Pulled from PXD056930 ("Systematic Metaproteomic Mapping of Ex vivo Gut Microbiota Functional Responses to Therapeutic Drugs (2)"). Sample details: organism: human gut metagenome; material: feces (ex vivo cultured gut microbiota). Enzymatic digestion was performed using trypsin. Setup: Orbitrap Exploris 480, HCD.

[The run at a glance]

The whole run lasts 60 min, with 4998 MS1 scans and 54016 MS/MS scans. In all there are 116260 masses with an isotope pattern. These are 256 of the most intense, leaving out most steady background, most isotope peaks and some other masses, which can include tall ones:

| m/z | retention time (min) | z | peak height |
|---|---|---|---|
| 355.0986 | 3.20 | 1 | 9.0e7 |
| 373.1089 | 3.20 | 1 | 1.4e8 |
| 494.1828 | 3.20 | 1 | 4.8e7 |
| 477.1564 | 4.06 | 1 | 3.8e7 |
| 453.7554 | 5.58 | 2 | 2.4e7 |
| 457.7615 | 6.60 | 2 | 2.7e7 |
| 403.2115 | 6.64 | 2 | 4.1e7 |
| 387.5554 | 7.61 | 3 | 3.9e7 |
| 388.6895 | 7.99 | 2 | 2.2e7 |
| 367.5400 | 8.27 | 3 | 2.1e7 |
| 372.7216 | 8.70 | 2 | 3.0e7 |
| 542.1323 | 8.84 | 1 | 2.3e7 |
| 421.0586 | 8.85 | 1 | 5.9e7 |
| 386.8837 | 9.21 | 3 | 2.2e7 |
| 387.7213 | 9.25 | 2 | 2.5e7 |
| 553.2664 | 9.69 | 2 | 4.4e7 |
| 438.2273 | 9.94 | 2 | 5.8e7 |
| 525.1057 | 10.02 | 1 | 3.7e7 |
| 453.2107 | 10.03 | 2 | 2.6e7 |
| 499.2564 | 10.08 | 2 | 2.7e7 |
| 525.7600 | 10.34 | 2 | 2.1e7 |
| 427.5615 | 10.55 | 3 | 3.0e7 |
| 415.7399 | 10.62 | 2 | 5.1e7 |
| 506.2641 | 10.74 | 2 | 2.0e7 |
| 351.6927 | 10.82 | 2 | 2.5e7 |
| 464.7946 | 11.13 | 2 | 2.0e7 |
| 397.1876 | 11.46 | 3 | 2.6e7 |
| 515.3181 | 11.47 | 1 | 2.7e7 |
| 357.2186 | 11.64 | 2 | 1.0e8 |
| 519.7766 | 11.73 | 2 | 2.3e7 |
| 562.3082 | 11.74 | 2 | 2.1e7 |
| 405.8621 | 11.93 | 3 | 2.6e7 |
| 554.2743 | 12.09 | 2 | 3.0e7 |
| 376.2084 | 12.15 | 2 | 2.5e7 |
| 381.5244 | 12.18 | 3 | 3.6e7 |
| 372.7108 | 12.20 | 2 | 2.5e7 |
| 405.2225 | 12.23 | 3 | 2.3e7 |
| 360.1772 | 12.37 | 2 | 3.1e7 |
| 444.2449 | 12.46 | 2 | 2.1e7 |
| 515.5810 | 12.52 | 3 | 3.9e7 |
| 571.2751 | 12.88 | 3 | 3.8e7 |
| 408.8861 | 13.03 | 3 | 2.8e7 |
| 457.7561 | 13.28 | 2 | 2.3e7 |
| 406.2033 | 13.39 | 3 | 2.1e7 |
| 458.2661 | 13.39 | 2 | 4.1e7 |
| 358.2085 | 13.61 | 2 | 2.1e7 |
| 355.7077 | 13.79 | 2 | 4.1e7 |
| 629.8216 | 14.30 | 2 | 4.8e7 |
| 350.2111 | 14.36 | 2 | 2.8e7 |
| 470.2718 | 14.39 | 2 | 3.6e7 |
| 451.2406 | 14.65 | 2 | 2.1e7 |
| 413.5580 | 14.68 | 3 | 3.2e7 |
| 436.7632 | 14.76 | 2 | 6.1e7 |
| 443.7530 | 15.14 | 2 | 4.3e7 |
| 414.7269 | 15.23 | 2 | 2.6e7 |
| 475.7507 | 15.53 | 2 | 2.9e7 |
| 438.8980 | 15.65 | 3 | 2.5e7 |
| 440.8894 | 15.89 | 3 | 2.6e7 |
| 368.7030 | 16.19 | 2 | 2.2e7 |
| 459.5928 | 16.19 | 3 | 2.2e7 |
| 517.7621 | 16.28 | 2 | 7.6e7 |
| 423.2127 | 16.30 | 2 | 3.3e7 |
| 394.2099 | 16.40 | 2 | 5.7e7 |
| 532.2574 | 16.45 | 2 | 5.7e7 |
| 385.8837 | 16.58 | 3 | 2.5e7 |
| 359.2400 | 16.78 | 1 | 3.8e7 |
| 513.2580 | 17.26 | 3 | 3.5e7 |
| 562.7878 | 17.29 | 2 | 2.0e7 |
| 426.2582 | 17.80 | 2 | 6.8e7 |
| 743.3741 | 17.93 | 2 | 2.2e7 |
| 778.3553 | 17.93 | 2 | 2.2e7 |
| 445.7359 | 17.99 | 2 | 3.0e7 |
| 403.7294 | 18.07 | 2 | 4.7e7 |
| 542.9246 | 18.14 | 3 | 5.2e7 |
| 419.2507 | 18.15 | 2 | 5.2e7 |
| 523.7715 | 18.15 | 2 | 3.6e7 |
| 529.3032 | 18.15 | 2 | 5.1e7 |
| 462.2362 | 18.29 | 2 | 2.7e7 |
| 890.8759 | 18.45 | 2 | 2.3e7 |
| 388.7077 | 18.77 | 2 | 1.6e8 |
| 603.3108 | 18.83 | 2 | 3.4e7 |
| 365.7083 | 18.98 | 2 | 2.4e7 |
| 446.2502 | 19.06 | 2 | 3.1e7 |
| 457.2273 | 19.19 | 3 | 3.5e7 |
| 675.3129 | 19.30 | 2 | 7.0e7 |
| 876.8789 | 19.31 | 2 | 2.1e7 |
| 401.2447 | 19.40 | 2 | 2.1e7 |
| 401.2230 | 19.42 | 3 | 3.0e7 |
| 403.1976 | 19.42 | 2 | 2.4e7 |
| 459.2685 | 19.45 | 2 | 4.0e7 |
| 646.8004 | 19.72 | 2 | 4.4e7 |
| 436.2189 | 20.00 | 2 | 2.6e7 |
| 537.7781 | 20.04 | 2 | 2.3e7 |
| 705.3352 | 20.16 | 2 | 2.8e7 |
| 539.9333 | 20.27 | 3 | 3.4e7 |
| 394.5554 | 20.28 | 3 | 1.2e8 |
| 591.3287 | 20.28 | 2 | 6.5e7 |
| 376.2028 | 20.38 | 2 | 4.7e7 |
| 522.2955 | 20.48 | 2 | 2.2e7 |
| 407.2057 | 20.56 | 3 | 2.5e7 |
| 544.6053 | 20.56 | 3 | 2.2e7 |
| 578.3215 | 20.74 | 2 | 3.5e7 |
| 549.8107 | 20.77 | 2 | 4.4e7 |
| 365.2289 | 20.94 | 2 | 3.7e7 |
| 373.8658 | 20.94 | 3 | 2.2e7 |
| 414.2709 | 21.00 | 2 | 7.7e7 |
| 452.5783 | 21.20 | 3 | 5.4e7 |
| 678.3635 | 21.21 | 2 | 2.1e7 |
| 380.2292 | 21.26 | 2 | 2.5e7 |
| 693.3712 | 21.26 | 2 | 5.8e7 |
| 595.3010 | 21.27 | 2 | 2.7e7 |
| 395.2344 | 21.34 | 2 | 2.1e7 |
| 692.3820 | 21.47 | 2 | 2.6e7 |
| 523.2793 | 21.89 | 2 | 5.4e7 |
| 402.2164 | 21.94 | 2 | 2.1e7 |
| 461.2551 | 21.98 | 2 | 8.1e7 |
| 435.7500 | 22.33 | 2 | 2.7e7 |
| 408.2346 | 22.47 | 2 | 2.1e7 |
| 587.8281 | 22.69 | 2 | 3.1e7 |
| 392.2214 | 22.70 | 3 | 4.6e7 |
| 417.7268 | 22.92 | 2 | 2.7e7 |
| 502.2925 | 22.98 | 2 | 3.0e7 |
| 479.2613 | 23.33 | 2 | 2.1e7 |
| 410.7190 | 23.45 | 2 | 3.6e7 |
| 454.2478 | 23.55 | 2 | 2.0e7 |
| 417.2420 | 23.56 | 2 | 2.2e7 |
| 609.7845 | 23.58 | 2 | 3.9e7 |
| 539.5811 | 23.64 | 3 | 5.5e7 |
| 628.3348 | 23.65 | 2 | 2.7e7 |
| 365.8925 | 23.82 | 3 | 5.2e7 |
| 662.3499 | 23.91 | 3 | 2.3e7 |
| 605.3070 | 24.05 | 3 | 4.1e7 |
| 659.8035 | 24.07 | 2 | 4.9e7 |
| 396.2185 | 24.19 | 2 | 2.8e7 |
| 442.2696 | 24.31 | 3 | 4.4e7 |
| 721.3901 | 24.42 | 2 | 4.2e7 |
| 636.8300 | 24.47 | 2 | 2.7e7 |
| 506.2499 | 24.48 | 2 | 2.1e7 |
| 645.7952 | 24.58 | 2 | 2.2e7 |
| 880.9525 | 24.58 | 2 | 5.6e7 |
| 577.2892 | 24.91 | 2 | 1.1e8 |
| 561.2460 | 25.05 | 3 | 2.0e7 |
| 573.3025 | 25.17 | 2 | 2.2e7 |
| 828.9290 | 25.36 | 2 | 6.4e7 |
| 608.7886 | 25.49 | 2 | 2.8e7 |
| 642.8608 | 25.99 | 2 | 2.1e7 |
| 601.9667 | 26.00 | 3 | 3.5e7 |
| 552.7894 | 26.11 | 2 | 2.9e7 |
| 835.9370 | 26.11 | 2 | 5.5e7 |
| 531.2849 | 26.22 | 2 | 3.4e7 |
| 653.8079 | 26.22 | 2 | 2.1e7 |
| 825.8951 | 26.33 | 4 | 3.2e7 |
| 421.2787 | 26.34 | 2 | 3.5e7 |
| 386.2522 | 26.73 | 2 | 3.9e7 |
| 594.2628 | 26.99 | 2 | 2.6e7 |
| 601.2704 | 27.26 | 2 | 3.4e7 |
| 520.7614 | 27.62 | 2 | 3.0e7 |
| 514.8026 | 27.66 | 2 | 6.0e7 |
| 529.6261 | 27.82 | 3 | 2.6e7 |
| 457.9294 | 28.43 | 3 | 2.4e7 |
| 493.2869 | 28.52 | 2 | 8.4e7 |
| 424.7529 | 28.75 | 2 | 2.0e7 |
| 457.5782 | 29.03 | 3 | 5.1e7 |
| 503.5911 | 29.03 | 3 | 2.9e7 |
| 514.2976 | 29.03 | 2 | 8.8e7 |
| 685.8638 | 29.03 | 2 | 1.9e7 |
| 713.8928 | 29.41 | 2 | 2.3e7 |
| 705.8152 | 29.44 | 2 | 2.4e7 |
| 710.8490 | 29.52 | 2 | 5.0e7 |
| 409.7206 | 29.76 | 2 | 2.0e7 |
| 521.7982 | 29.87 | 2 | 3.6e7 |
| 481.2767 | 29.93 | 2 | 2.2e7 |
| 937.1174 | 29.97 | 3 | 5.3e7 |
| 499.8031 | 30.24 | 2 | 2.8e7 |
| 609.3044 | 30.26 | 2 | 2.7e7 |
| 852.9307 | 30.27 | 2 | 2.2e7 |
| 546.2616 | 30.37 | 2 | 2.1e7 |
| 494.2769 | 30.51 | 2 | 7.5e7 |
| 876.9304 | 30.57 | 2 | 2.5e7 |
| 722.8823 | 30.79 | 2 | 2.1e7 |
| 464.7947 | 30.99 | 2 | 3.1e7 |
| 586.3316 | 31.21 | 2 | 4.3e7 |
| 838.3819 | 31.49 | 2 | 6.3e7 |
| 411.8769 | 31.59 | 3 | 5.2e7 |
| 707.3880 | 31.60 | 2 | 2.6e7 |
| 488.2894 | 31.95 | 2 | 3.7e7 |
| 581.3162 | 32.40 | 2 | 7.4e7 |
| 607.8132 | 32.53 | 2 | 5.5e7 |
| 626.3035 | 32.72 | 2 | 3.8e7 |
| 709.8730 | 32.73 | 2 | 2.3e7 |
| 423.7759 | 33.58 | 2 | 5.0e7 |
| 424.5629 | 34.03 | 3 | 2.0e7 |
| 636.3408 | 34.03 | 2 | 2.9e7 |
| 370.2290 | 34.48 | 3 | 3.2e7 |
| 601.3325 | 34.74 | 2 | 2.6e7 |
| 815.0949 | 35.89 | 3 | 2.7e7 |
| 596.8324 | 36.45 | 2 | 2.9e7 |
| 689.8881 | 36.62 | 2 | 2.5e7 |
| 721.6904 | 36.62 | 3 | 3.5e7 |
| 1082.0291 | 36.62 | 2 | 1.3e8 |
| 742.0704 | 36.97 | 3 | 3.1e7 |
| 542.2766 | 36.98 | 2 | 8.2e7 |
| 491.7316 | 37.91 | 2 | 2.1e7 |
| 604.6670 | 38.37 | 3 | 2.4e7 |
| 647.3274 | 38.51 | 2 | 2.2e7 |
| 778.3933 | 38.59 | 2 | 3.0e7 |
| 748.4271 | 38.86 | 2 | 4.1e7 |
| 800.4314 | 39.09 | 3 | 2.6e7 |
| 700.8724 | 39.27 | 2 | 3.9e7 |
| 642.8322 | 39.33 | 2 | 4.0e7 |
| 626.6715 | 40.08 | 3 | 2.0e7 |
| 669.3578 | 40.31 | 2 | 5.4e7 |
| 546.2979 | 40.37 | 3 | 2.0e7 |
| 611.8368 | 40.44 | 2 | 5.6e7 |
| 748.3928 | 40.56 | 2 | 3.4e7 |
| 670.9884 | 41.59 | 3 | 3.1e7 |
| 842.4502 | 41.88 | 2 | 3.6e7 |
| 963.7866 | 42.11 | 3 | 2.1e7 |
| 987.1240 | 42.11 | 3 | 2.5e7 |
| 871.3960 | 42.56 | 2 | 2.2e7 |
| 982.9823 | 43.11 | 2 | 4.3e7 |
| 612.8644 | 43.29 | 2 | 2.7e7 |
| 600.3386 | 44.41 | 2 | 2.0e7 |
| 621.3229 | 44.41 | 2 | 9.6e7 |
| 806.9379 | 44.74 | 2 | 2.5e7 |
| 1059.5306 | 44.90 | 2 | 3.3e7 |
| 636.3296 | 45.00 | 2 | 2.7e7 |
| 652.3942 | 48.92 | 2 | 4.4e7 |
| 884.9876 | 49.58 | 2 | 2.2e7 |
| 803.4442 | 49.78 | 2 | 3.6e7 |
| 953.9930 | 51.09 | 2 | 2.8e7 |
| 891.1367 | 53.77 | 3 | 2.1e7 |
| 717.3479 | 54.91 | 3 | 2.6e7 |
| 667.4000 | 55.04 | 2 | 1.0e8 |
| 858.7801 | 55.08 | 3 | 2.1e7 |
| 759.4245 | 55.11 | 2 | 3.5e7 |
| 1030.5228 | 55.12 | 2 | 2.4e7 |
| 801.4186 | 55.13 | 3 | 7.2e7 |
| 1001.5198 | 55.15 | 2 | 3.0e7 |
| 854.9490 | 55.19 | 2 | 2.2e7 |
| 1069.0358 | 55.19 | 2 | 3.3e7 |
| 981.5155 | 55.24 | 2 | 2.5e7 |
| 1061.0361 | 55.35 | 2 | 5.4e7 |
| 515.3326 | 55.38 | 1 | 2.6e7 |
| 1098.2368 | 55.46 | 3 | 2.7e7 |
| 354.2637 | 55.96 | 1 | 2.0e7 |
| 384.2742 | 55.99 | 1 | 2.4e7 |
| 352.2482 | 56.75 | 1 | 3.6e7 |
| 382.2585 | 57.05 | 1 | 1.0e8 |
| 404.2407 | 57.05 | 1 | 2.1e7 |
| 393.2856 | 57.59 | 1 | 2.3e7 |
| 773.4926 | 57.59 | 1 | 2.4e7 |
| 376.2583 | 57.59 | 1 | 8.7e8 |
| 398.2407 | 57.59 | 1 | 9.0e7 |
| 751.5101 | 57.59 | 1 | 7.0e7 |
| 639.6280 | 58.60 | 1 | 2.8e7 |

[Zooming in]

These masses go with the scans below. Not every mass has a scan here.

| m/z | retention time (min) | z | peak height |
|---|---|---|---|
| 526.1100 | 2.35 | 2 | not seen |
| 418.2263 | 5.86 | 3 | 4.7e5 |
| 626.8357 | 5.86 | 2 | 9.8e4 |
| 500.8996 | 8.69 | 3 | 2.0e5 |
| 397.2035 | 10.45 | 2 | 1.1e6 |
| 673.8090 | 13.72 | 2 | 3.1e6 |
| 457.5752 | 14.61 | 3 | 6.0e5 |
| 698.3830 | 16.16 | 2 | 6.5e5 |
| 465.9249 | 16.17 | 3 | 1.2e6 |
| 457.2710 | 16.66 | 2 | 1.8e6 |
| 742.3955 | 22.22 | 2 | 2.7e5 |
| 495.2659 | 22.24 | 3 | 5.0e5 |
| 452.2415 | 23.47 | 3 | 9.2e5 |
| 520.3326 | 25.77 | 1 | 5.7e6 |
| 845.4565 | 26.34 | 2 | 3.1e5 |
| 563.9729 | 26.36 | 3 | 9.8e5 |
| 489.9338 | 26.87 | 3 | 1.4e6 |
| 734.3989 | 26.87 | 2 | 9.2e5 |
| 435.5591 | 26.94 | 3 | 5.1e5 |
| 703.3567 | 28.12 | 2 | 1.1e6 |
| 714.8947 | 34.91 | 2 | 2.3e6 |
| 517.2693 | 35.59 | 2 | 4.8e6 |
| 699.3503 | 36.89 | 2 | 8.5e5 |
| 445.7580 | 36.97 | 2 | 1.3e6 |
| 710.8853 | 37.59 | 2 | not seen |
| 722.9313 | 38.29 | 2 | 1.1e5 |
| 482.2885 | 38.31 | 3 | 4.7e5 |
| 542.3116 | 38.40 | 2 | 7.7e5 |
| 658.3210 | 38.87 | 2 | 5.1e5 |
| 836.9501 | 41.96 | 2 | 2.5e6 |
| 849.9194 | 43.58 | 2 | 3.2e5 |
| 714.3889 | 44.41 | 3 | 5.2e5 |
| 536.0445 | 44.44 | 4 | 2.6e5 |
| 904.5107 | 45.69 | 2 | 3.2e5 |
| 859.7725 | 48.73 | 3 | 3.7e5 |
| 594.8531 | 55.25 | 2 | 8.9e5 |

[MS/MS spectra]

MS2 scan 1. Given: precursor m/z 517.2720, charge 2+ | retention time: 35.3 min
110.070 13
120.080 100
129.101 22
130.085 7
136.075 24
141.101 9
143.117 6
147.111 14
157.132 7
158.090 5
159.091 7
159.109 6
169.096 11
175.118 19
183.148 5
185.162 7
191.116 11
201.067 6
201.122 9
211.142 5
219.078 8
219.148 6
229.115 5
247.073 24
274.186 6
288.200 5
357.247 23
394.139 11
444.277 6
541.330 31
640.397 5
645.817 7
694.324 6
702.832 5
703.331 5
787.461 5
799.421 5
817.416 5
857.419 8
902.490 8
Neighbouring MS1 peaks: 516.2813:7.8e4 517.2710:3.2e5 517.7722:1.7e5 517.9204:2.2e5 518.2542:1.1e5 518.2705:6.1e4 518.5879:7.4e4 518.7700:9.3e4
Peak labels: 120.080 [immonium F], 541.330 [y5], 247.073 [b2], 357.247 [y3], 129.101 [y1-H2O], 147.111 [y1], 394.139 [b3], 219.078 [a2], 902.490 [y8], 130.085 [y1-NH3], 444.277 [y4], 787.461 [y7], 183.148 [internal-PL-CO], 211.142 [internal-PL], 640.397 [y6]
ID: MDFVPSPLK (prob. 0.99)

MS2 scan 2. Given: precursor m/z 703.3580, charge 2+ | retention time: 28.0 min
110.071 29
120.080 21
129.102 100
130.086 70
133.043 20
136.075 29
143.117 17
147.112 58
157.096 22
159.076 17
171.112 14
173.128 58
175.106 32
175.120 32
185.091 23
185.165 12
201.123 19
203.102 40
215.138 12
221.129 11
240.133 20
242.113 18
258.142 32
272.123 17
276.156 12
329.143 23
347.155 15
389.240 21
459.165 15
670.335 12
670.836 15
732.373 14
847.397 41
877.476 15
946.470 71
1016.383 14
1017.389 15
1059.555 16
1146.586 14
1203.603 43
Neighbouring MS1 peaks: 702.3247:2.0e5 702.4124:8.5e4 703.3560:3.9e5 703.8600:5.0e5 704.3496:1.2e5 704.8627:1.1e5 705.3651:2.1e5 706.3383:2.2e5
Peak labels: 129.102 [y1-H2O], 946.470 [y8], 130.086 [y1-NH3], 173.128 [internal-SI-CO], 147.112 [y1], 1203.603 [y11], 847.397 [y7], 203.102 [b2], 258.142 [y2-H2O], 175.106 [a2], 329.143 [b4-H2O], 185.091 [b2-H2O], 389.240 [y3], 201.123 [internal-SI], 242.113 [b3-H2O], 159.076 [internal-TG], 1059.555 [y9], 347.155 [b4], 1146.586 [y10], 732.373 [y6], 276.156 [y2]
ID: TTGSIVDDEVLEK (prob. 0.99)

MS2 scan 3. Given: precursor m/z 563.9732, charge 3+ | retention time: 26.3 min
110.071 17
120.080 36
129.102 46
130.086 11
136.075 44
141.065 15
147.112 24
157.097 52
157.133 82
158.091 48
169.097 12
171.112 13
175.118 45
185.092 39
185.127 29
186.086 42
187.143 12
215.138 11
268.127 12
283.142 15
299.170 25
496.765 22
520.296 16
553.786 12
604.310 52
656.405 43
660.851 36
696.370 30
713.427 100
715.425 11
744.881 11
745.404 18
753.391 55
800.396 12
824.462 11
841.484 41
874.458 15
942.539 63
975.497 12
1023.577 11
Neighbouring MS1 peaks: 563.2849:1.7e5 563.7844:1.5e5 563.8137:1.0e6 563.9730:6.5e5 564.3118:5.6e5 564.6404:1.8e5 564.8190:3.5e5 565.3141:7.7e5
Peak labels: 157.133 [a2], 753.391 [y13^2], 604.310 [y10^2], 157.097 [internal-PS-CO], 158.091 [y1-NH3], 175.118 [y1], 136.075 [immonium Y], 186.086 [internal-NA], 185.092 [internal-PS], 660.851 [y11^2], 696.370 [y12^2], 185.127 [b2], 299.170 [b3], 496.765 [y8^2], 975.497 [y8-NH3], 187.143 [internal-IT-CO], 553.786 [y9^2], 744.881 [y13-NH3^2], 215.138 [internal-IT]
ID: ALNAITNPSINSYRR (prob. 0.99)

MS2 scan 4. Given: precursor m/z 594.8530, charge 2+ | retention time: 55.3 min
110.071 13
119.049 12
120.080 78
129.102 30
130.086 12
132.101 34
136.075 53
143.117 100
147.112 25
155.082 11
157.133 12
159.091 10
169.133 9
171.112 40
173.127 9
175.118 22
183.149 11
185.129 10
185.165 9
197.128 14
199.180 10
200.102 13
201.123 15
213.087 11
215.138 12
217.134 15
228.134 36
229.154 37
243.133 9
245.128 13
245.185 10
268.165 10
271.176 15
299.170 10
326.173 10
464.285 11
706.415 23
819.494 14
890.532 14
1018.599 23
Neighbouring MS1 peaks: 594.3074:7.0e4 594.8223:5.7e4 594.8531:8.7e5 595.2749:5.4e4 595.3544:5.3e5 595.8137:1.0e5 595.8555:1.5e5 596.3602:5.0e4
Peak labels: 143.117 [a2], 120.080 [immonium F], 171.112 [b2], 229.154 [y2-NH3], 228.134 [b3], 129.102 [y1-H2O], 147.112 [y1], 1018.599 [y10], 706.415 [y6], 271.176 [a4], 890.532 [y8], 819.494 [y7], 200.102 [internal-GAA], 130.086 [y1-NH3], 157.133 [internal-AI-CO], 215.138 [internal-LE-CO], 464.285 [y4], 185.129 [internal-AI], 299.170 [b4], 243.133 [internal-LE]
ID: GIGAAILEAFVK (prob. 0.99)

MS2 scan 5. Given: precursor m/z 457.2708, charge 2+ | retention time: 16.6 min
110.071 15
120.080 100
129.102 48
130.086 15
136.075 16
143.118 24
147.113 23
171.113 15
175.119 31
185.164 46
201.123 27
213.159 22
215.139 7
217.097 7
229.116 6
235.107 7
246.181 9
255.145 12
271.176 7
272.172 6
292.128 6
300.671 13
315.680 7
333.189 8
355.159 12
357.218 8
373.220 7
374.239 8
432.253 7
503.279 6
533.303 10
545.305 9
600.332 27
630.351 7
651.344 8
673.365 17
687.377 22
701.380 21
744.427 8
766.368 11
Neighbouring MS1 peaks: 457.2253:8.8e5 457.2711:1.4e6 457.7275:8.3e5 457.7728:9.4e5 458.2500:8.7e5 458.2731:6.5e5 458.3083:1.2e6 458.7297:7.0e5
Peak labels: 129.102 [y1-H2O], 185.164 [a2], 600.332 [y5], 147.113 [y1], 213.159 [b2], 701.380 [y6], 130.086 [y1-NH3], 300.671 [y5^2], 374.239 [y3], 503.279 [y4]
ID: VLTPENLK (prob. 0.90)

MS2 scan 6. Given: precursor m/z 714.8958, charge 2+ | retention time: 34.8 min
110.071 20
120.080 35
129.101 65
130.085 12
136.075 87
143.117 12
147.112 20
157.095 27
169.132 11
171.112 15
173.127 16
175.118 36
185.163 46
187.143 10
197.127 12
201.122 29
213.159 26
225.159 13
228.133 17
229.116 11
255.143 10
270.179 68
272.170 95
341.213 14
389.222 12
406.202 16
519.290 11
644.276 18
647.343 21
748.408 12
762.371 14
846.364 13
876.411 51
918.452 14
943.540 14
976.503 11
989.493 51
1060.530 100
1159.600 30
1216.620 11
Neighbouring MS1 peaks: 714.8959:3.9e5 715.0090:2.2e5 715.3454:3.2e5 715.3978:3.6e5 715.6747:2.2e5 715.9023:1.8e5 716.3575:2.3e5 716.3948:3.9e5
Peak labels: 1060.530 [y10], 270.179 [b3], 129.101 [a2], 989.493 [y9], 876.411 [y8], 185.163 [internal-VL-CO], 175.118 [y1], 1159.600 [y11], 201.122 [internal-IS], 157.095 [b2], 213.159 [internal-VL], 647.343 [y6], 228.133 [internal-LN], 406.202 [y4], 173.127 [internal-IS-CO], 171.112 [internal-VA], 762.371 [y7], 143.117 [internal-VA-CO], 519.290 [y5]
ID: GVLVALNDQISSGR (prob. 0.99)

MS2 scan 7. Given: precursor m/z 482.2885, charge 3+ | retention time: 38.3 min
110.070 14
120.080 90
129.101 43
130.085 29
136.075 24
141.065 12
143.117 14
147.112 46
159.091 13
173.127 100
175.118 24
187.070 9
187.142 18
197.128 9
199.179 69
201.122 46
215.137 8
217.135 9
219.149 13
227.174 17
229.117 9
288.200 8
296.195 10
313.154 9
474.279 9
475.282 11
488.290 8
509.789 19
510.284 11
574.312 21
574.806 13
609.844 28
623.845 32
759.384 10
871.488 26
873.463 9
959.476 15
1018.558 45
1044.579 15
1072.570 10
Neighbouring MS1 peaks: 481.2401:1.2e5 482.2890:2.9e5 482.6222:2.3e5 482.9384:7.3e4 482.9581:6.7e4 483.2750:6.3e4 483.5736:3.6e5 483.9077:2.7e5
Peak labels: 120.080 [immonium F], 199.179 [a2], 147.112 [y1], 1018.558 [y9], 129.101 [y1-H2O], 130.085 [y1-NH3], 609.844 [y11^2], 871.488 [y8], 509.789 [y9^2], 227.174 [b2]
ID: ILTVFGTRPEAIK (prob. 0.90)

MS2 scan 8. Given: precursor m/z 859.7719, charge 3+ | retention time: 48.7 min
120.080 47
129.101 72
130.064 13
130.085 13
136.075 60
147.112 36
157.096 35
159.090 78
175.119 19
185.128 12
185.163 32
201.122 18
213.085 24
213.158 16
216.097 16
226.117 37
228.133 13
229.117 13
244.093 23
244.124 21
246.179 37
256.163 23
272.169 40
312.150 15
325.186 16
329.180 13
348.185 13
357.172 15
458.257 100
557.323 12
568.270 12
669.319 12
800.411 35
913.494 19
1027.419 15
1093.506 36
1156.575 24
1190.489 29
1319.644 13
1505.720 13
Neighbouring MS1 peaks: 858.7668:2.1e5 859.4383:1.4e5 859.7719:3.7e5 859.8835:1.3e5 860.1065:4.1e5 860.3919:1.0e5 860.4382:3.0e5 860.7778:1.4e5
Peak labels: 458.257 [y4], 159.090 [immonium W], 129.101 [y1-H2O], 136.075 [immonium Y], 246.179 [y2], 226.117 [b3-H2O], 147.112 [y1], 800.411 [y7], 1156.575 [y10], 213.085 [internal-PD], 244.093 [internal-DQ], 244.124 [b3], 913.494 [y8], 201.122 [internal-ID-CO], 325.186 [internal-QVP], 216.097 [internal-SQ], 357.172 [internal-DQI], 312.150 [internal-VPD], 229.117 [internal-ID], 1505.720 [y12], 1319.644 [y11], 130.085 [y1-NH3], 228.133 [internal-LN], 329.180 [internal-SQL], 557.323 [y5]
ID: GSVATSQLNTIWYDQIDQVPDVK (prob. 0.90)

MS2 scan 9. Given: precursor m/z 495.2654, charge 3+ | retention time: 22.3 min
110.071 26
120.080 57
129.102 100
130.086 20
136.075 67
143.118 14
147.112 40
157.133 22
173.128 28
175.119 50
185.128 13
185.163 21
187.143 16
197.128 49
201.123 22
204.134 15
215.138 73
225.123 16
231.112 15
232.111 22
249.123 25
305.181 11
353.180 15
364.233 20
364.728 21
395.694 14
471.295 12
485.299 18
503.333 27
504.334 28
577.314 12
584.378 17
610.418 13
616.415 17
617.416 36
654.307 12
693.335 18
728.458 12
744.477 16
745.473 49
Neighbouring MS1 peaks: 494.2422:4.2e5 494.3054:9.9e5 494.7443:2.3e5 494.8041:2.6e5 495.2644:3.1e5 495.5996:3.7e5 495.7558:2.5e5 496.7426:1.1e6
Peak labels: 129.102 [y1-H2O], 136.075 [immonium Y], 147.112 [y1], 130.086 [y1-NH3], 584.378 [b5], 471.295 [b4], 654.307 [y5]
ID: KLQTLVM(ox)TDYQK (prob. 0.90)

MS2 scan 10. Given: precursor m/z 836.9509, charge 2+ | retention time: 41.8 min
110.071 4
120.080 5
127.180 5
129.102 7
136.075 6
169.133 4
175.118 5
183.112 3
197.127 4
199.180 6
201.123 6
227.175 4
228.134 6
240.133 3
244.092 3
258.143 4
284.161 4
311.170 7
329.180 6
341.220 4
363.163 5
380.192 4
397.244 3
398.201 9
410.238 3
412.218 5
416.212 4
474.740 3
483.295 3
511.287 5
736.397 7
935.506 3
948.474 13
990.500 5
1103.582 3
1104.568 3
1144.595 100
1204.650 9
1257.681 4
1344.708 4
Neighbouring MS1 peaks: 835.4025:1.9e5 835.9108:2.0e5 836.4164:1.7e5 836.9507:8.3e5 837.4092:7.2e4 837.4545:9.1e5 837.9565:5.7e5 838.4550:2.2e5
Peak labels: 1144.595 [y10], 948.474 [y8], 398.201 [b5-H2O], 311.170 [b4-H2O], 736.397 [y6], 136.075 [immonium Y], 201.123 [internal-VT], 228.134 [b3], 329.180 [b4], 511.287 [b6-H2O], 175.118 [y1], 416.212 [b5], 169.133 [internal-PV-CO], 258.143 [internal-GVT], 197.127 [internal-PV], 1257.681 [y11], 1344.708 [y12], 183.112 [internal-VT-H2O], 240.133 [internal-GVT-H2O], 474.740 [y8^2], 397.244 [internal-SIPV]
ID: AGVTSIPVPDEYVLGR (prob. 0.90)

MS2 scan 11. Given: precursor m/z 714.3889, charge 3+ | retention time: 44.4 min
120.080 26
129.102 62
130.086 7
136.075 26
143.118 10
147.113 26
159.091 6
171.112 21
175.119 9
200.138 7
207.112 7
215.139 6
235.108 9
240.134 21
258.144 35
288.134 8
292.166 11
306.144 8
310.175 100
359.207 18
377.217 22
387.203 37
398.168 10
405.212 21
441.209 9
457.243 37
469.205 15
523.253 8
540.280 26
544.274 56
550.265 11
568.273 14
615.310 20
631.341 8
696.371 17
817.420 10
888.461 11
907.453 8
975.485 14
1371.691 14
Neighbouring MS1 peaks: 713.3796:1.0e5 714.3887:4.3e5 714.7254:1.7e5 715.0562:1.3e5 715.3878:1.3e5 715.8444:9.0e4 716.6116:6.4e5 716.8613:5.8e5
Peak labels: 975.485 [y8], 1371.691 [y12], 888.461 [y7], 817.420 [y6], 175.119 [y1], 631.341 [y5], 159.091 [immonium W]
ID: KLGLETKPADLSAWEDIVR (prob. 0.90)

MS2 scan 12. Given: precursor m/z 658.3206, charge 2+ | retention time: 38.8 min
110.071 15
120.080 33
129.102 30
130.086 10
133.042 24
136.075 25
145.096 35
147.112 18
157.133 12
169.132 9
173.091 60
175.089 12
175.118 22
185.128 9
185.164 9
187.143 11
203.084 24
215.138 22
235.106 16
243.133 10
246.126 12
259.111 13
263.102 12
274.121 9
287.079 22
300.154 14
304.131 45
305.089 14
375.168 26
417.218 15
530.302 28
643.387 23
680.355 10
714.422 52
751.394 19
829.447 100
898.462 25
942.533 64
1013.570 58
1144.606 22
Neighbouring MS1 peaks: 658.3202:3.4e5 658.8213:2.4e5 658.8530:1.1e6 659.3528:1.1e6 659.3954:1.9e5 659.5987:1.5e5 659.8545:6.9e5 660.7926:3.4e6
Peak labels: 120.080 [immonium F], 129.102 [y1-H2O], 898.462 [y7], 136.075 [immonium Y], 133.042 [immonium C(cam)], 287.079 [b3-H2O], 751.394 [y6], 147.112 [y1], 305.089 [b3], 130.086 [y1-NH3], 680.355 [y5]
ID: GSC(cam)LFALEQYK (prob. 0.99)

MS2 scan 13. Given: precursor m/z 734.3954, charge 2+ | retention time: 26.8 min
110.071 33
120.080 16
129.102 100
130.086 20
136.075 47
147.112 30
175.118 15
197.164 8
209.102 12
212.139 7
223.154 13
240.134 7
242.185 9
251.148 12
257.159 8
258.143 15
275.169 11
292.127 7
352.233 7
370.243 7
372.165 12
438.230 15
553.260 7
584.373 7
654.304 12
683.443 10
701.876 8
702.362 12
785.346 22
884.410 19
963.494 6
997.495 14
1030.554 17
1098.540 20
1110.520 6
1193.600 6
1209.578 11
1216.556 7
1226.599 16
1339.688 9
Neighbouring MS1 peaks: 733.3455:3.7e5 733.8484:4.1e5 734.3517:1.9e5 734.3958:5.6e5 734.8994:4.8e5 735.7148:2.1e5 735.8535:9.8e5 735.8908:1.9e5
Compared with scan 9, the neutral mass is about 16.00 Da lighter. The peaks in common include that scan's b5, y1 and y5.
Peak labels: 129.102 [y1-H2O], 136.075 [immonium Y], 147.112 [y1], 785.346 [y6], 130.086 [y1-NH3], 1098.540 [y9], 884.410 [y7], 1030.554 [b9], 1226.599 [y10], 438.230 [y3], 258.143 [y2-NH3], 997.495 [y8], 654.304 [y5], 275.169 [y2], 1209.578 [y10-NH3], 683.443 [b6], 1339.688 [y11], 242.185 [b2], 257.159 [y2-H2O], 292.127 [internal-YQ], 584.373 [b5], 352.233 [b3-H2O], 553.260 [y4], 370.243 [b3], 1193.600 [b10]
ID: KLQTLVMTDYQK (prob. 0.99)

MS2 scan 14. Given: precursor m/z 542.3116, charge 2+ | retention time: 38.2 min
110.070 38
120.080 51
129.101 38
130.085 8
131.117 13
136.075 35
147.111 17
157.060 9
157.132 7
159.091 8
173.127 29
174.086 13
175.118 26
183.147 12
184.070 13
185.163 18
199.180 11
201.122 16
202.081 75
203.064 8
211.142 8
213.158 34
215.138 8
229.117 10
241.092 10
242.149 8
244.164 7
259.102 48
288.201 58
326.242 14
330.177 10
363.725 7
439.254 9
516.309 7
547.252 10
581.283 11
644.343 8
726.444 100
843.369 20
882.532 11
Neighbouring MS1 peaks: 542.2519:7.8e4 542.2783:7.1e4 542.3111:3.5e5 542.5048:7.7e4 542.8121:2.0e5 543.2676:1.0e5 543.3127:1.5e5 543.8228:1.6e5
Peak labels: 726.444 [y6], 202.081 [b2], 288.201 [y2], 259.102 [b3], 175.118 [y1], 201.122 [internal-LD-CO], 174.086 [a2], 184.070 [b2-H2O], 183.147 [internal-PL-CO], 882.532 [y8], 241.092 [b3-H2O], 229.117 [internal-LD], 439.254 [internal-PLLD], 211.142 [internal-PL], 516.309 [y4], 363.725 [y6^2]
ID: NSGVPLLDIR (prob. 0.99)

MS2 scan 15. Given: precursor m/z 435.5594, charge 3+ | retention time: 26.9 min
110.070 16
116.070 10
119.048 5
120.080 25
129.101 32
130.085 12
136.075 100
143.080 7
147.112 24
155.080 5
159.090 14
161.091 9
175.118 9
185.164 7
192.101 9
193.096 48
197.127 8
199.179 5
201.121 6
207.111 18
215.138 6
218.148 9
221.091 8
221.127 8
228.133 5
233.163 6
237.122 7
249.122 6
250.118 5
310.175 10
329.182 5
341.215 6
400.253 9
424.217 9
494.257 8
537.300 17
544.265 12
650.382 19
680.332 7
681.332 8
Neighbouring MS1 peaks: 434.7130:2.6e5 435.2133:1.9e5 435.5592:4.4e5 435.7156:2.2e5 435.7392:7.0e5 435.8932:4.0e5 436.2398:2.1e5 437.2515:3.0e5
Peak labels: 136.075 [immonium Y], 129.101 [y1-H2O], 120.080 [immonium F], 147.112 [y1], 110.070 [immonium H], 544.265 [y5], 130.085 [y1-NH3], 681.332 [y6], 237.122 [a2]
ID: YTFLVHPDANK (prob. 0.90)

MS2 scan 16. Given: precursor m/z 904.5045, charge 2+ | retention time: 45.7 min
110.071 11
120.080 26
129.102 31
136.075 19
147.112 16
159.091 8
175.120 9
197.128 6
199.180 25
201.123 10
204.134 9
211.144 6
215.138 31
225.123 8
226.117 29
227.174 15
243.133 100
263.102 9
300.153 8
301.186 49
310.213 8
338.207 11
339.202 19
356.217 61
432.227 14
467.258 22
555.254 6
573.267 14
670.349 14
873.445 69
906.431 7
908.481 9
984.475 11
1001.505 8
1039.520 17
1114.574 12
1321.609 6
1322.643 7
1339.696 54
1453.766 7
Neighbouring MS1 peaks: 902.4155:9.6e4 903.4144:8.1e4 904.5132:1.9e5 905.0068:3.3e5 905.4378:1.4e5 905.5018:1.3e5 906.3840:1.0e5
Peak labels: 243.133 [b2], 873.445 [y9], 356.217 [b3], 1339.696 [y13], 301.186 [y3], 129.102 [y1-H2O], 215.138 [a2], 226.117 [internal-PQ], 199.180 [internal-LI-CO], 467.258 [internal-PQLQ], 339.202 [internal-LPQ], 147.112 [y1], 227.174 [internal-LI], 670.349 [y13^2], 432.227 [y4], 573.267 [internal-PGSSIM], 984.475 [y10-NH3], 338.207 [b3-H2O], 201.123 [internal-SI], 204.134 [y2], 225.123 [b2-H2O], 1001.505 [y10], 211.144 [internal-LP]
ID: ELILPQLQPGSSIMPGK (prob. 0.99)

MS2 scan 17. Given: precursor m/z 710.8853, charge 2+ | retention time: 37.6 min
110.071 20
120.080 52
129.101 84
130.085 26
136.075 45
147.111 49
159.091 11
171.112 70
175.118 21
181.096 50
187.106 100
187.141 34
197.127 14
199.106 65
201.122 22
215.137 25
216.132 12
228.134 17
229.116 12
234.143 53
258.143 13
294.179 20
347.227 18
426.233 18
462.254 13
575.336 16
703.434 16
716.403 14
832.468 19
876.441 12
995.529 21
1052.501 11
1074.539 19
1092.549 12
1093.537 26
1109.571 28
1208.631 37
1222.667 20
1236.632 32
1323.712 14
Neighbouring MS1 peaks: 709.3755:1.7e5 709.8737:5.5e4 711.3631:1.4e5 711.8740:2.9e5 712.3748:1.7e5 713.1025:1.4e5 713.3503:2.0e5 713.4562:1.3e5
Peak labels: 129.101 [y1-H2O], 171.112 [a2], 199.106 [b2], 234.143 [y2], 181.096 [b2-H2O], 147.111 [y1], 136.075 [immonium Y], 187.141 [internal-TL-CO], 1109.571 [y9], 130.085 [y1-NH3], 215.137 [internal-TL], 201.122 [internal-IS], 995.529 [y8], 294.179 [b3-H2O], 1222.667 [y10], 832.468 [y7], 1074.539 [b9], 426.233 [b4], 347.227 [y3], 228.134 [internal-LN], 575.336 [y5], 703.434 [y6], 197.127 [internal-TL-H2O], 1323.712 [y11], 258.143 [internal-EK], 462.254 [y4], 216.132 [y2-H2O], 229.116 [internal-LD], 1092.549 [y9-NH3]
ID: PTLNYEKLDISK (prob. 0.99)

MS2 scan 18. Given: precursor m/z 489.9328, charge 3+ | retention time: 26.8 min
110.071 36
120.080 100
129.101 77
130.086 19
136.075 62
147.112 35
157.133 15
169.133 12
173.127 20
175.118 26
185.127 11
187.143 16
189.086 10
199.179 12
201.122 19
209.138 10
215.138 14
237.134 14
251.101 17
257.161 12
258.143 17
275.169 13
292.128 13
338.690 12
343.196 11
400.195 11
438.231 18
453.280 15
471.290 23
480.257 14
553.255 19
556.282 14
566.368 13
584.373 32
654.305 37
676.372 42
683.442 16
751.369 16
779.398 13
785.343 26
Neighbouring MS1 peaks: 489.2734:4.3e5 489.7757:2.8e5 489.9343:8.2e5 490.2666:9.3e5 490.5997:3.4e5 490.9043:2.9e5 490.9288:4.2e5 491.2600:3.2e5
The same neutral mass as scan 13, in a different charge state and at about the same time. Shared peaks include that scan's b5, b6, y1, y2, y3, y4, y5 and y6.
Peak labels: 129.101 [y1-H2O], 136.075 [immonium Y], 654.305 [y5], 147.112 [y1], 584.373 [b5], 785.343 [y6], 471.290 [b4], 130.086 [y1-NH3], 553.255 [y4], 438.231 [y3], 258.143 [y2-NH3], 683.442 [b6], 453.280 [b4-H2O], 566.368 [b5-H2O], 275.169 [y2], 257.161 [y2-H2O], 343.196 [internal-LQT]
ID: KLQTLVMTDYQK (prob. 0.99)

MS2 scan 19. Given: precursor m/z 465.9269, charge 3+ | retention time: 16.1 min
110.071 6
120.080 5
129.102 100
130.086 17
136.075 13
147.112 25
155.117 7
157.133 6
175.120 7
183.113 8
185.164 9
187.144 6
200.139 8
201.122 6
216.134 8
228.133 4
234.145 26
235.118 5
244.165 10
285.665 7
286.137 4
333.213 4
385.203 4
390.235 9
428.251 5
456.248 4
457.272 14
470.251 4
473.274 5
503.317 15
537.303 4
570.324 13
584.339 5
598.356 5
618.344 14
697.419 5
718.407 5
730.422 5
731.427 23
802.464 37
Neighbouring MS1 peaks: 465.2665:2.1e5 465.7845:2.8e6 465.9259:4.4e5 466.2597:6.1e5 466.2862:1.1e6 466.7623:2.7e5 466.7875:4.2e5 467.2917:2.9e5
Peak labels: 129.102 [y1-H2O], 147.112 [y1], 130.086 [y1-NH3], 570.324 [y6], 244.165 [y2], 285.665 [y6^2], 473.274 [y5], 584.339 [b5], 228.133 [y5-H2O^2], 456.248 [y5-NH3]
ID: KLNIDQNPGTAPK (prob. 0.90)

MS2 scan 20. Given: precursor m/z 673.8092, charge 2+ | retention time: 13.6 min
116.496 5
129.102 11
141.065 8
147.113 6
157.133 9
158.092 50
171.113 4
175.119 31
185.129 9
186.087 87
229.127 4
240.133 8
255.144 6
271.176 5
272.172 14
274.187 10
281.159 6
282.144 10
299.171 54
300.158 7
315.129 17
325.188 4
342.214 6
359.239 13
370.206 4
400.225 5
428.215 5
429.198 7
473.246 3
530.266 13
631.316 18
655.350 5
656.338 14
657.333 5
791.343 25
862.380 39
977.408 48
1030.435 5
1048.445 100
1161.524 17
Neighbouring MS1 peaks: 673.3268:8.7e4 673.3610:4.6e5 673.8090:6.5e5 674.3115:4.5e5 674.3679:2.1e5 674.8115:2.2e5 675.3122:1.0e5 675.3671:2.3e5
Peak labels: 1048.445 [y10], 186.087 [b2], 299.171 [b3], 158.092 [a2], 977.408 [y9], 862.380 [y8], 175.119 [y1], 791.343 [y7], 631.316 [y6], 1161.524 [y11], 272.172 [y2], 530.266 [y5], 282.144 [b3-NH3], 157.133 [internal-AI-CO], 185.129 [internal-AI], 281.159 [b3-H2O], 255.144 [y2-NH3], 342.214 [a4], 271.176 [a3], 1030.435 [y10-H2O], 370.206 [b4], 473.246 [y4]
ID: NAIADAC(cam)TGSNPR (prob. 0.99)

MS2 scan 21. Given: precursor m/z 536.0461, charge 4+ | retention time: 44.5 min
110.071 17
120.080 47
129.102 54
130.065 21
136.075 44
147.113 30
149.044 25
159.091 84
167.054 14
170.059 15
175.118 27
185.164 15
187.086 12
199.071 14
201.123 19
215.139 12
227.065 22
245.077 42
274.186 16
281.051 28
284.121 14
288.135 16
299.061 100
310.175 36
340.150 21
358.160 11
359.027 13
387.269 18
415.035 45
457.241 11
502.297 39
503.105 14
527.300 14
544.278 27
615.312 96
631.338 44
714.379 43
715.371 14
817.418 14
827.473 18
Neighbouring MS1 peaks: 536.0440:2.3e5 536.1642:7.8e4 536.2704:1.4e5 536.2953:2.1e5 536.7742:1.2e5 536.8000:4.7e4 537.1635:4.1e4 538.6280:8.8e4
The same neutral mass as scan 11, at another charge and at about the same time. Recurring here: that scan's y1, y5 and y6.
Peak labels: 159.091 [immonium W], 631.338 [y5], 502.297 [y4], 175.118 [y1], 340.150 [internal-EDI-H2O], 387.269 [y3], 274.186 [y2], 284.121 [internal-PAD], 527.300 [b10^2], 817.418 [y6], 358.160 [internal-EDI]
ID: KLGLETKPADLSAWEDIVR (prob. 0.90)

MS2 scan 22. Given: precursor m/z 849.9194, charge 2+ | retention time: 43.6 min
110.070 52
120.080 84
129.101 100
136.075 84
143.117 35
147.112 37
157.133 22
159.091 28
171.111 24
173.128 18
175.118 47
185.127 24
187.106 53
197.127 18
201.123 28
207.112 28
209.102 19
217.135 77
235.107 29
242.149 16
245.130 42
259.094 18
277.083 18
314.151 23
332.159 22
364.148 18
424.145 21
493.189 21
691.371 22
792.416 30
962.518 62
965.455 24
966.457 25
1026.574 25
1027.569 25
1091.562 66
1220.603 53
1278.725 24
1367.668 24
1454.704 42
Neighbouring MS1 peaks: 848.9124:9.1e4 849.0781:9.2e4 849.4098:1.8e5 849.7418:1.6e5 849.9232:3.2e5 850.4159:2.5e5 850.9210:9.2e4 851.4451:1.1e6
Peak labels: 120.080 [immonium F], 217.135 [a2], 1091.562 [y10], 962.518 [y9], 1220.603 [y11], 175.118 [y1], 245.130 [b2], 1454.704 [y13], 143.117 [internal-IG-CO], 792.416 [y7], 235.107 [internal-SF], 207.112 [internal-SF-CO], 201.123 [internal-LS], 1367.668 [y12], 171.111 [internal-IG], 314.151 [b3-H2O], 332.159 [b3], 691.371 [y6], 493.189 [internal-SFEE], 364.148 [internal-SFE], 173.128 [internal-LS-CO], 242.149 [internal-LQ]
ID: MLSFEEIGTSTLQSR (prob. 0.99)

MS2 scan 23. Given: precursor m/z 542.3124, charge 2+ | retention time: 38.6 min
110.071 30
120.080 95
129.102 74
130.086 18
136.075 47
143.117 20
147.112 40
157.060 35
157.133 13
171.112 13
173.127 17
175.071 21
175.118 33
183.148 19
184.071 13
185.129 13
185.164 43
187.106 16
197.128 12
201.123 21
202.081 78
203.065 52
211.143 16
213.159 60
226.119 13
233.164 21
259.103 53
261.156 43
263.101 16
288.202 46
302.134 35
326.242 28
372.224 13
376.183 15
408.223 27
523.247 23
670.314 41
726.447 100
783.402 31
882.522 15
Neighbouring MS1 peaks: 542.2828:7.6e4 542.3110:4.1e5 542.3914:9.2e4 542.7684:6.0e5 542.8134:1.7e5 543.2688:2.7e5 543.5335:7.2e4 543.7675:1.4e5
Same precursor as scan 14 and at about the same time. The peaks in common include scan 14's b2, b3, y1, y2 and y6.
Peak labels: 726.447 [y6], 202.081 [b2], 259.103 [b3], 288.202 [y2], 175.118 [y1], 184.071 [b2-H2O]
ID: NSGVPLLDIR (prob. 0.99)

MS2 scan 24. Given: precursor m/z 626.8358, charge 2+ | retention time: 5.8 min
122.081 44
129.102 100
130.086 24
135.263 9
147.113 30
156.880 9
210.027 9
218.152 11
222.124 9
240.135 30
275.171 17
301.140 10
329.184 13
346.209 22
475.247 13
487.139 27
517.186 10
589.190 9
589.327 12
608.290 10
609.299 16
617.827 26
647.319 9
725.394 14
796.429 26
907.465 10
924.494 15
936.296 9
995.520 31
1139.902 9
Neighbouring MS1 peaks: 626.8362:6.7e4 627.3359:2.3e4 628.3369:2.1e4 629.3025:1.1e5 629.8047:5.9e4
Peak labels: 129.102 [y1-H2O], 995.520 [y10], 147.113 [y1], 240.135 [b2-H2O], 796.429 [y8], 617.827 [p-H2O^2], 130.086 [y1-NH3], 346.209 [y4], 275.171 [y3], 924.494 [y9], 725.394 [y7], 329.184 [b3], 475.247 [y5], 218.152 [y2], 907.465 [b8], 647.319 [b6-H2O]
ID: EKAQAHIEAGAK (prob. 0.99)

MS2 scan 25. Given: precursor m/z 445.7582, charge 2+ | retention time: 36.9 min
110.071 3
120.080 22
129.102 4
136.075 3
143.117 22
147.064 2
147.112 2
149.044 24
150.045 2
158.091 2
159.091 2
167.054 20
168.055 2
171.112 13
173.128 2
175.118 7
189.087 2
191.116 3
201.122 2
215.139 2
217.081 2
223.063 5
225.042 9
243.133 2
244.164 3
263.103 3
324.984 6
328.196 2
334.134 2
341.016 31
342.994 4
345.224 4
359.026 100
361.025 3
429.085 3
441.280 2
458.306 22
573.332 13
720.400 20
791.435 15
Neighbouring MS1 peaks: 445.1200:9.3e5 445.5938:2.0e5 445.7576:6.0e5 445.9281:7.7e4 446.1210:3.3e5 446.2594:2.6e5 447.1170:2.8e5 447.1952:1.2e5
Peak labels: 143.117 [a2], 120.080 [immonium F], 458.306 [y4], 720.400 [y6], 791.435 [y7], 171.112 [b2], 573.332 [y5], 175.118 [y1], 345.224 [y3], 158.091 [y1-NH3], 328.196 [y3-NH3], 441.280 [y4-NH3]
ID: VAFDLGLR (prob. 0.99)

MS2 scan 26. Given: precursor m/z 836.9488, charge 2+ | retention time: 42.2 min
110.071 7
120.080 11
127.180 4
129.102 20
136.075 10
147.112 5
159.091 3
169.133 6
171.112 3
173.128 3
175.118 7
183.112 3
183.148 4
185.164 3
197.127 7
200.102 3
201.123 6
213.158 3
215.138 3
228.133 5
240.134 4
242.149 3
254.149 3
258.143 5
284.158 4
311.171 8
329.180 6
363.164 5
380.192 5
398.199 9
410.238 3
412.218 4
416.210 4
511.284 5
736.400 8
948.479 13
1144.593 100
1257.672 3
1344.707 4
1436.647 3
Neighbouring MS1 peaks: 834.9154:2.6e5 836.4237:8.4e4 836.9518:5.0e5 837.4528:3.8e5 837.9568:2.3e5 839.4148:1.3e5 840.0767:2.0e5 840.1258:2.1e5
The same precursor as scan 10 and at about the same time. The peaks in common include scan 10's b4, b5, y1, y6, y8, y10, y11 and y12.
Peak labels: 1144.593 [y10], 948.479 [y8], 136.075 [immonium Y], 398.199 [b5-H2O], 311.171 [b4-H2O], 736.400 [y6], 197.127 [internal-PV], 175.118 [y1], 201.123 [internal-VT], 329.180 [b4], 169.133 [internal-PV-CO], 258.143 [internal-GVT], 511.284 [b6-H2O], 228.133 [b3], 1344.707 [y12], 416.210 [b5], 240.134 [internal-GVT-H2O], 1257.672 [y11], 213.158 [internal-VL], 171.112 [internal-LG], 185.164 [internal-VL-CO], 183.112 [internal-VT-H2O], 173.128 [internal-VT-CO]
ID: AGVTSIPVPDEYVLGR (prob. 0.90)

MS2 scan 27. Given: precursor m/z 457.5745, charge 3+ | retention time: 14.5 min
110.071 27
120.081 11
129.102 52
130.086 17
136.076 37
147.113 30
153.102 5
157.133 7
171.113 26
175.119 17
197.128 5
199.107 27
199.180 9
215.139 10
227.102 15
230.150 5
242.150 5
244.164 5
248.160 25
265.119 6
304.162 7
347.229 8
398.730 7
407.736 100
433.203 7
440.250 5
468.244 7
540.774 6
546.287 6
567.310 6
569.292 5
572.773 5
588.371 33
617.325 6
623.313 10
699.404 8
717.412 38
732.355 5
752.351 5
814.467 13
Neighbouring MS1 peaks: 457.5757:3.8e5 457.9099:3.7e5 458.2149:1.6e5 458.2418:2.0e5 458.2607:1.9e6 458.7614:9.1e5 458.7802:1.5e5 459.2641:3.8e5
Peak labels: 110.071 [immonium H], 175.119 [y1], 199.180 [a2], 433.203 [y3], 304.162 [y2], 617.325 [y5], 540.774 [y9-CH4SO^2], 546.287 [y4], 732.355 [y6], 572.773 [y9^2]
ID: LLHM(ox)KDALEER (prob. 0.90)
Apparently also in the isolation window: TPEGALVTK (2+, m/z 458.26): 147.113 [y1], 199.107 [b2], 248.160 [y2], 347.229 [y3], 569.292 [b6], 588.371 [y6], 717.412 [y7], 814.467 [y8]

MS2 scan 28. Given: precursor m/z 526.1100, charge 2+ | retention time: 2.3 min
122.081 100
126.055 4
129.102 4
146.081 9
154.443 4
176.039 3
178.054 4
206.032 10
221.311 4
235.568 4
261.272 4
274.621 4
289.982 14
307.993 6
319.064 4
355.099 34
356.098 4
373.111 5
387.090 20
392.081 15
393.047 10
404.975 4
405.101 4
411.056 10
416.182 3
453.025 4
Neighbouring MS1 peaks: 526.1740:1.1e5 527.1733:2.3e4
Peak labels: none made
ID: unknown

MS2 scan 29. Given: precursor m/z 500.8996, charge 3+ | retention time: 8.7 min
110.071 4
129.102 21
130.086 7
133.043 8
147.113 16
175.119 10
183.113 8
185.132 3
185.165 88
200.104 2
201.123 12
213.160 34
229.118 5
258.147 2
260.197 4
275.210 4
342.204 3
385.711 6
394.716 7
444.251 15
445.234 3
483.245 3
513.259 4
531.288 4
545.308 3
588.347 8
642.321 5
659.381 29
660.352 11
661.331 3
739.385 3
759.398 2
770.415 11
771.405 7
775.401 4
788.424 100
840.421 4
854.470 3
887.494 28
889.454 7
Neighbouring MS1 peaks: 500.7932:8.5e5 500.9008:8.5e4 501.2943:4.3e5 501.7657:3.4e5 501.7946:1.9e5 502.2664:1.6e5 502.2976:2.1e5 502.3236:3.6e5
Peak labels: 201.123 [a2], 175.119 [y1], 133.043 [immonium C(cam)], 229.118 [b2], 110.071 [immonium H], 513.259 [y10^2], 739.385 [y7], 545.308 [y5]
ID: EVC(cam)SGQTGHAEAVR (prob. 0.90)

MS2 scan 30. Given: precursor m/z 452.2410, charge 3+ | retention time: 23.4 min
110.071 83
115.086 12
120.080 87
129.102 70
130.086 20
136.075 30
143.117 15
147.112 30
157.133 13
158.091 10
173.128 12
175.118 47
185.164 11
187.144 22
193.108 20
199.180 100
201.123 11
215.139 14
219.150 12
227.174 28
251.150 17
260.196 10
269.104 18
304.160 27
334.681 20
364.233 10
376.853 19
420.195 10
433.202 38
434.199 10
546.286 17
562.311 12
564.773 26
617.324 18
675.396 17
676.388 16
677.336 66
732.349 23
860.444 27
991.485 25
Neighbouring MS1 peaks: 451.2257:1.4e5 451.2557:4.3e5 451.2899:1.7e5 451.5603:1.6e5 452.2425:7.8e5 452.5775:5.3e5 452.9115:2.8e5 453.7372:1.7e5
Against scan 27, this peptide measures about 16.00 Da lighter. Recurring here: scan 27's y1, y2, y3, y4, y5 and y6. Shifted by that mass, divided by the ion's charge: scan 27's y9^2 to 564.773.
Peak labels: 199.180 [a2], 110.071 [immonium H], 175.118 [y1], 433.202 [y3], 227.174 [b2], 304.160 [y2], 860.444 [y7], 564.773 [y9^2], 991.485 [y8], 732.349 [y6], 376.853 [y9^3], 269.104 [internal-HM], 617.324 [y5], 251.150 [internal-LH], 546.286 [y4], 158.091 [y1-NH3], 364.233 [b3]
ID: LLHMKDALEER (prob. 0.99)

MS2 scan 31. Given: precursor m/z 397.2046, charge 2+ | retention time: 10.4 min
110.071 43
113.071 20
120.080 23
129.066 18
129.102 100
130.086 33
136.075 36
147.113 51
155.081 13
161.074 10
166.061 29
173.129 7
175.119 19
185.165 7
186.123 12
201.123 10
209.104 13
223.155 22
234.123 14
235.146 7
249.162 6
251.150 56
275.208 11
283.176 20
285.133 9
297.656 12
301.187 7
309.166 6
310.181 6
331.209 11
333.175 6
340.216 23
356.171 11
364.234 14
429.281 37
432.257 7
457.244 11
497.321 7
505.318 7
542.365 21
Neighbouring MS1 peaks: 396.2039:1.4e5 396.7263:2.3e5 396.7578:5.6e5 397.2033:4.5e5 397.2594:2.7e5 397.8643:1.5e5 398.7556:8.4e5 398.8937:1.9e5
Peak labels: 129.102 [y1-H2O], 147.113 [y1], 110.071 [immonium H], 136.075 [immonium Y], 130.086 [y1-NH3], 120.080 [immonium F], 129.066 [b2], 297.656 [y4^2], 457.244 [y3], 356.171 [internal-AHF], 333.175 [y5^2]
ID: GAAHFYK (prob. 0.99)

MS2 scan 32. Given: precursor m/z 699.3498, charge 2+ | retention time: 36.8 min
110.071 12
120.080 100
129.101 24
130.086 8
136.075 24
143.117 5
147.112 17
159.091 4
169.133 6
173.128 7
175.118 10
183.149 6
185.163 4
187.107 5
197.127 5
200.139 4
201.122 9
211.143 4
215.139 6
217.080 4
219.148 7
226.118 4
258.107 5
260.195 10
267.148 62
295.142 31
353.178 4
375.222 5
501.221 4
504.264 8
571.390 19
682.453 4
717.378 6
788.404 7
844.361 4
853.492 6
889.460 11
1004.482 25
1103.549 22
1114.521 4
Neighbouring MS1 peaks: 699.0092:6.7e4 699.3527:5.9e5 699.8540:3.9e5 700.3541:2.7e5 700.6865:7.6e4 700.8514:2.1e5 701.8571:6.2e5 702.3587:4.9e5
Peak labels: 120.080 [immonium F], 267.148 [a2], 295.142 [b2], 1004.482 [y9], 129.101 [y1-H2O], 1103.549 [y10], 147.112 [y1], 889.460 [y8], 260.195 [y2], 130.086 [y1-NH3], 504.264 [y4], 788.404 [y7], 717.378 [y6], 375.222 [y3], 217.080 [internal-DT]
ID: FFVDTANVEDIK (prob. 0.99)

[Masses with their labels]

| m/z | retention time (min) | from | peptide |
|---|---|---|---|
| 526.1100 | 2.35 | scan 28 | unknown |
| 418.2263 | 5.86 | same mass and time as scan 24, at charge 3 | EKAQAHIEAGAK |
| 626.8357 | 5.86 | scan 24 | EKAQAHIEAGAK |
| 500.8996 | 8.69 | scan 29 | EVC(cam)SGQTGHAEAVR |
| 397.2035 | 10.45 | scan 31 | GAAHFYK |
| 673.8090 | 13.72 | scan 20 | NAIADAC(cam)TGSNPR |
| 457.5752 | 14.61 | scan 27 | LLHM(ox)KDALEER |
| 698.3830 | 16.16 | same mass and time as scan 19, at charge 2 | KLNIDQNPGTAPK |
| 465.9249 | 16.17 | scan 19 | KLNIDQNPGTAPK |
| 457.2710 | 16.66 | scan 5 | VLTPENLK |
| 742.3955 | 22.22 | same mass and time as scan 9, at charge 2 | KLQTLVM(ox)TDYQK |
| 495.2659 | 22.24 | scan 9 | KLQTLVM(ox)TDYQK |
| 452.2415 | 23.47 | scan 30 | LLHMKDALEER |
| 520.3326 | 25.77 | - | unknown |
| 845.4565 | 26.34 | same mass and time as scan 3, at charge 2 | ALNAITNPSINSYRR |
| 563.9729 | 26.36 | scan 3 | ALNAITNPSINSYRR |
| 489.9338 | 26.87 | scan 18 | KLQTLVMTDYQK |
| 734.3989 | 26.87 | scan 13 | KLQTLVMTDYQK |
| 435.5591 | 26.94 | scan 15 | YTFLVHPDANK |
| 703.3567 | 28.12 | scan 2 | TTGSIVDDEVLEK |
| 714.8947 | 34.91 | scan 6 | GVLVALNDQISSGR |
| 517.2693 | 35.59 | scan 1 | MDFVPSPLK |
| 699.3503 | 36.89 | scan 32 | FFVDTANVEDIK |
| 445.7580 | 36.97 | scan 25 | VAFDLGLR |
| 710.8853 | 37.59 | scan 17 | PTLNYEKLDISK |
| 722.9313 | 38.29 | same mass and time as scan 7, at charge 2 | ILTVFGTRPEAIK |
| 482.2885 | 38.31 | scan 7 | ILTVFGTRPEAIK |
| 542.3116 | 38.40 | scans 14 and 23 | NSGVPLLDIR |
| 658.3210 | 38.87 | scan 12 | GSC(cam)LFALEQYK |
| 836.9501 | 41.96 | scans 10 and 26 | AGVTSIPVPDEYVLGR |
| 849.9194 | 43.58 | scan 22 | MLSFEEIGTSTLQSR |
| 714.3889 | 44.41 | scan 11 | KLGLETKPADLSAWEDIVR |
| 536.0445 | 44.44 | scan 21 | KLGLETKPADLSAWEDIVR |
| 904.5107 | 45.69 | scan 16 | ELILPQLQPGSSIMPGK |
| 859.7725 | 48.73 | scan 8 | GSVATSQLNTIWYDQIDQVPDVK |
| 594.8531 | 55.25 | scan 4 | GIGAAILEAFVK |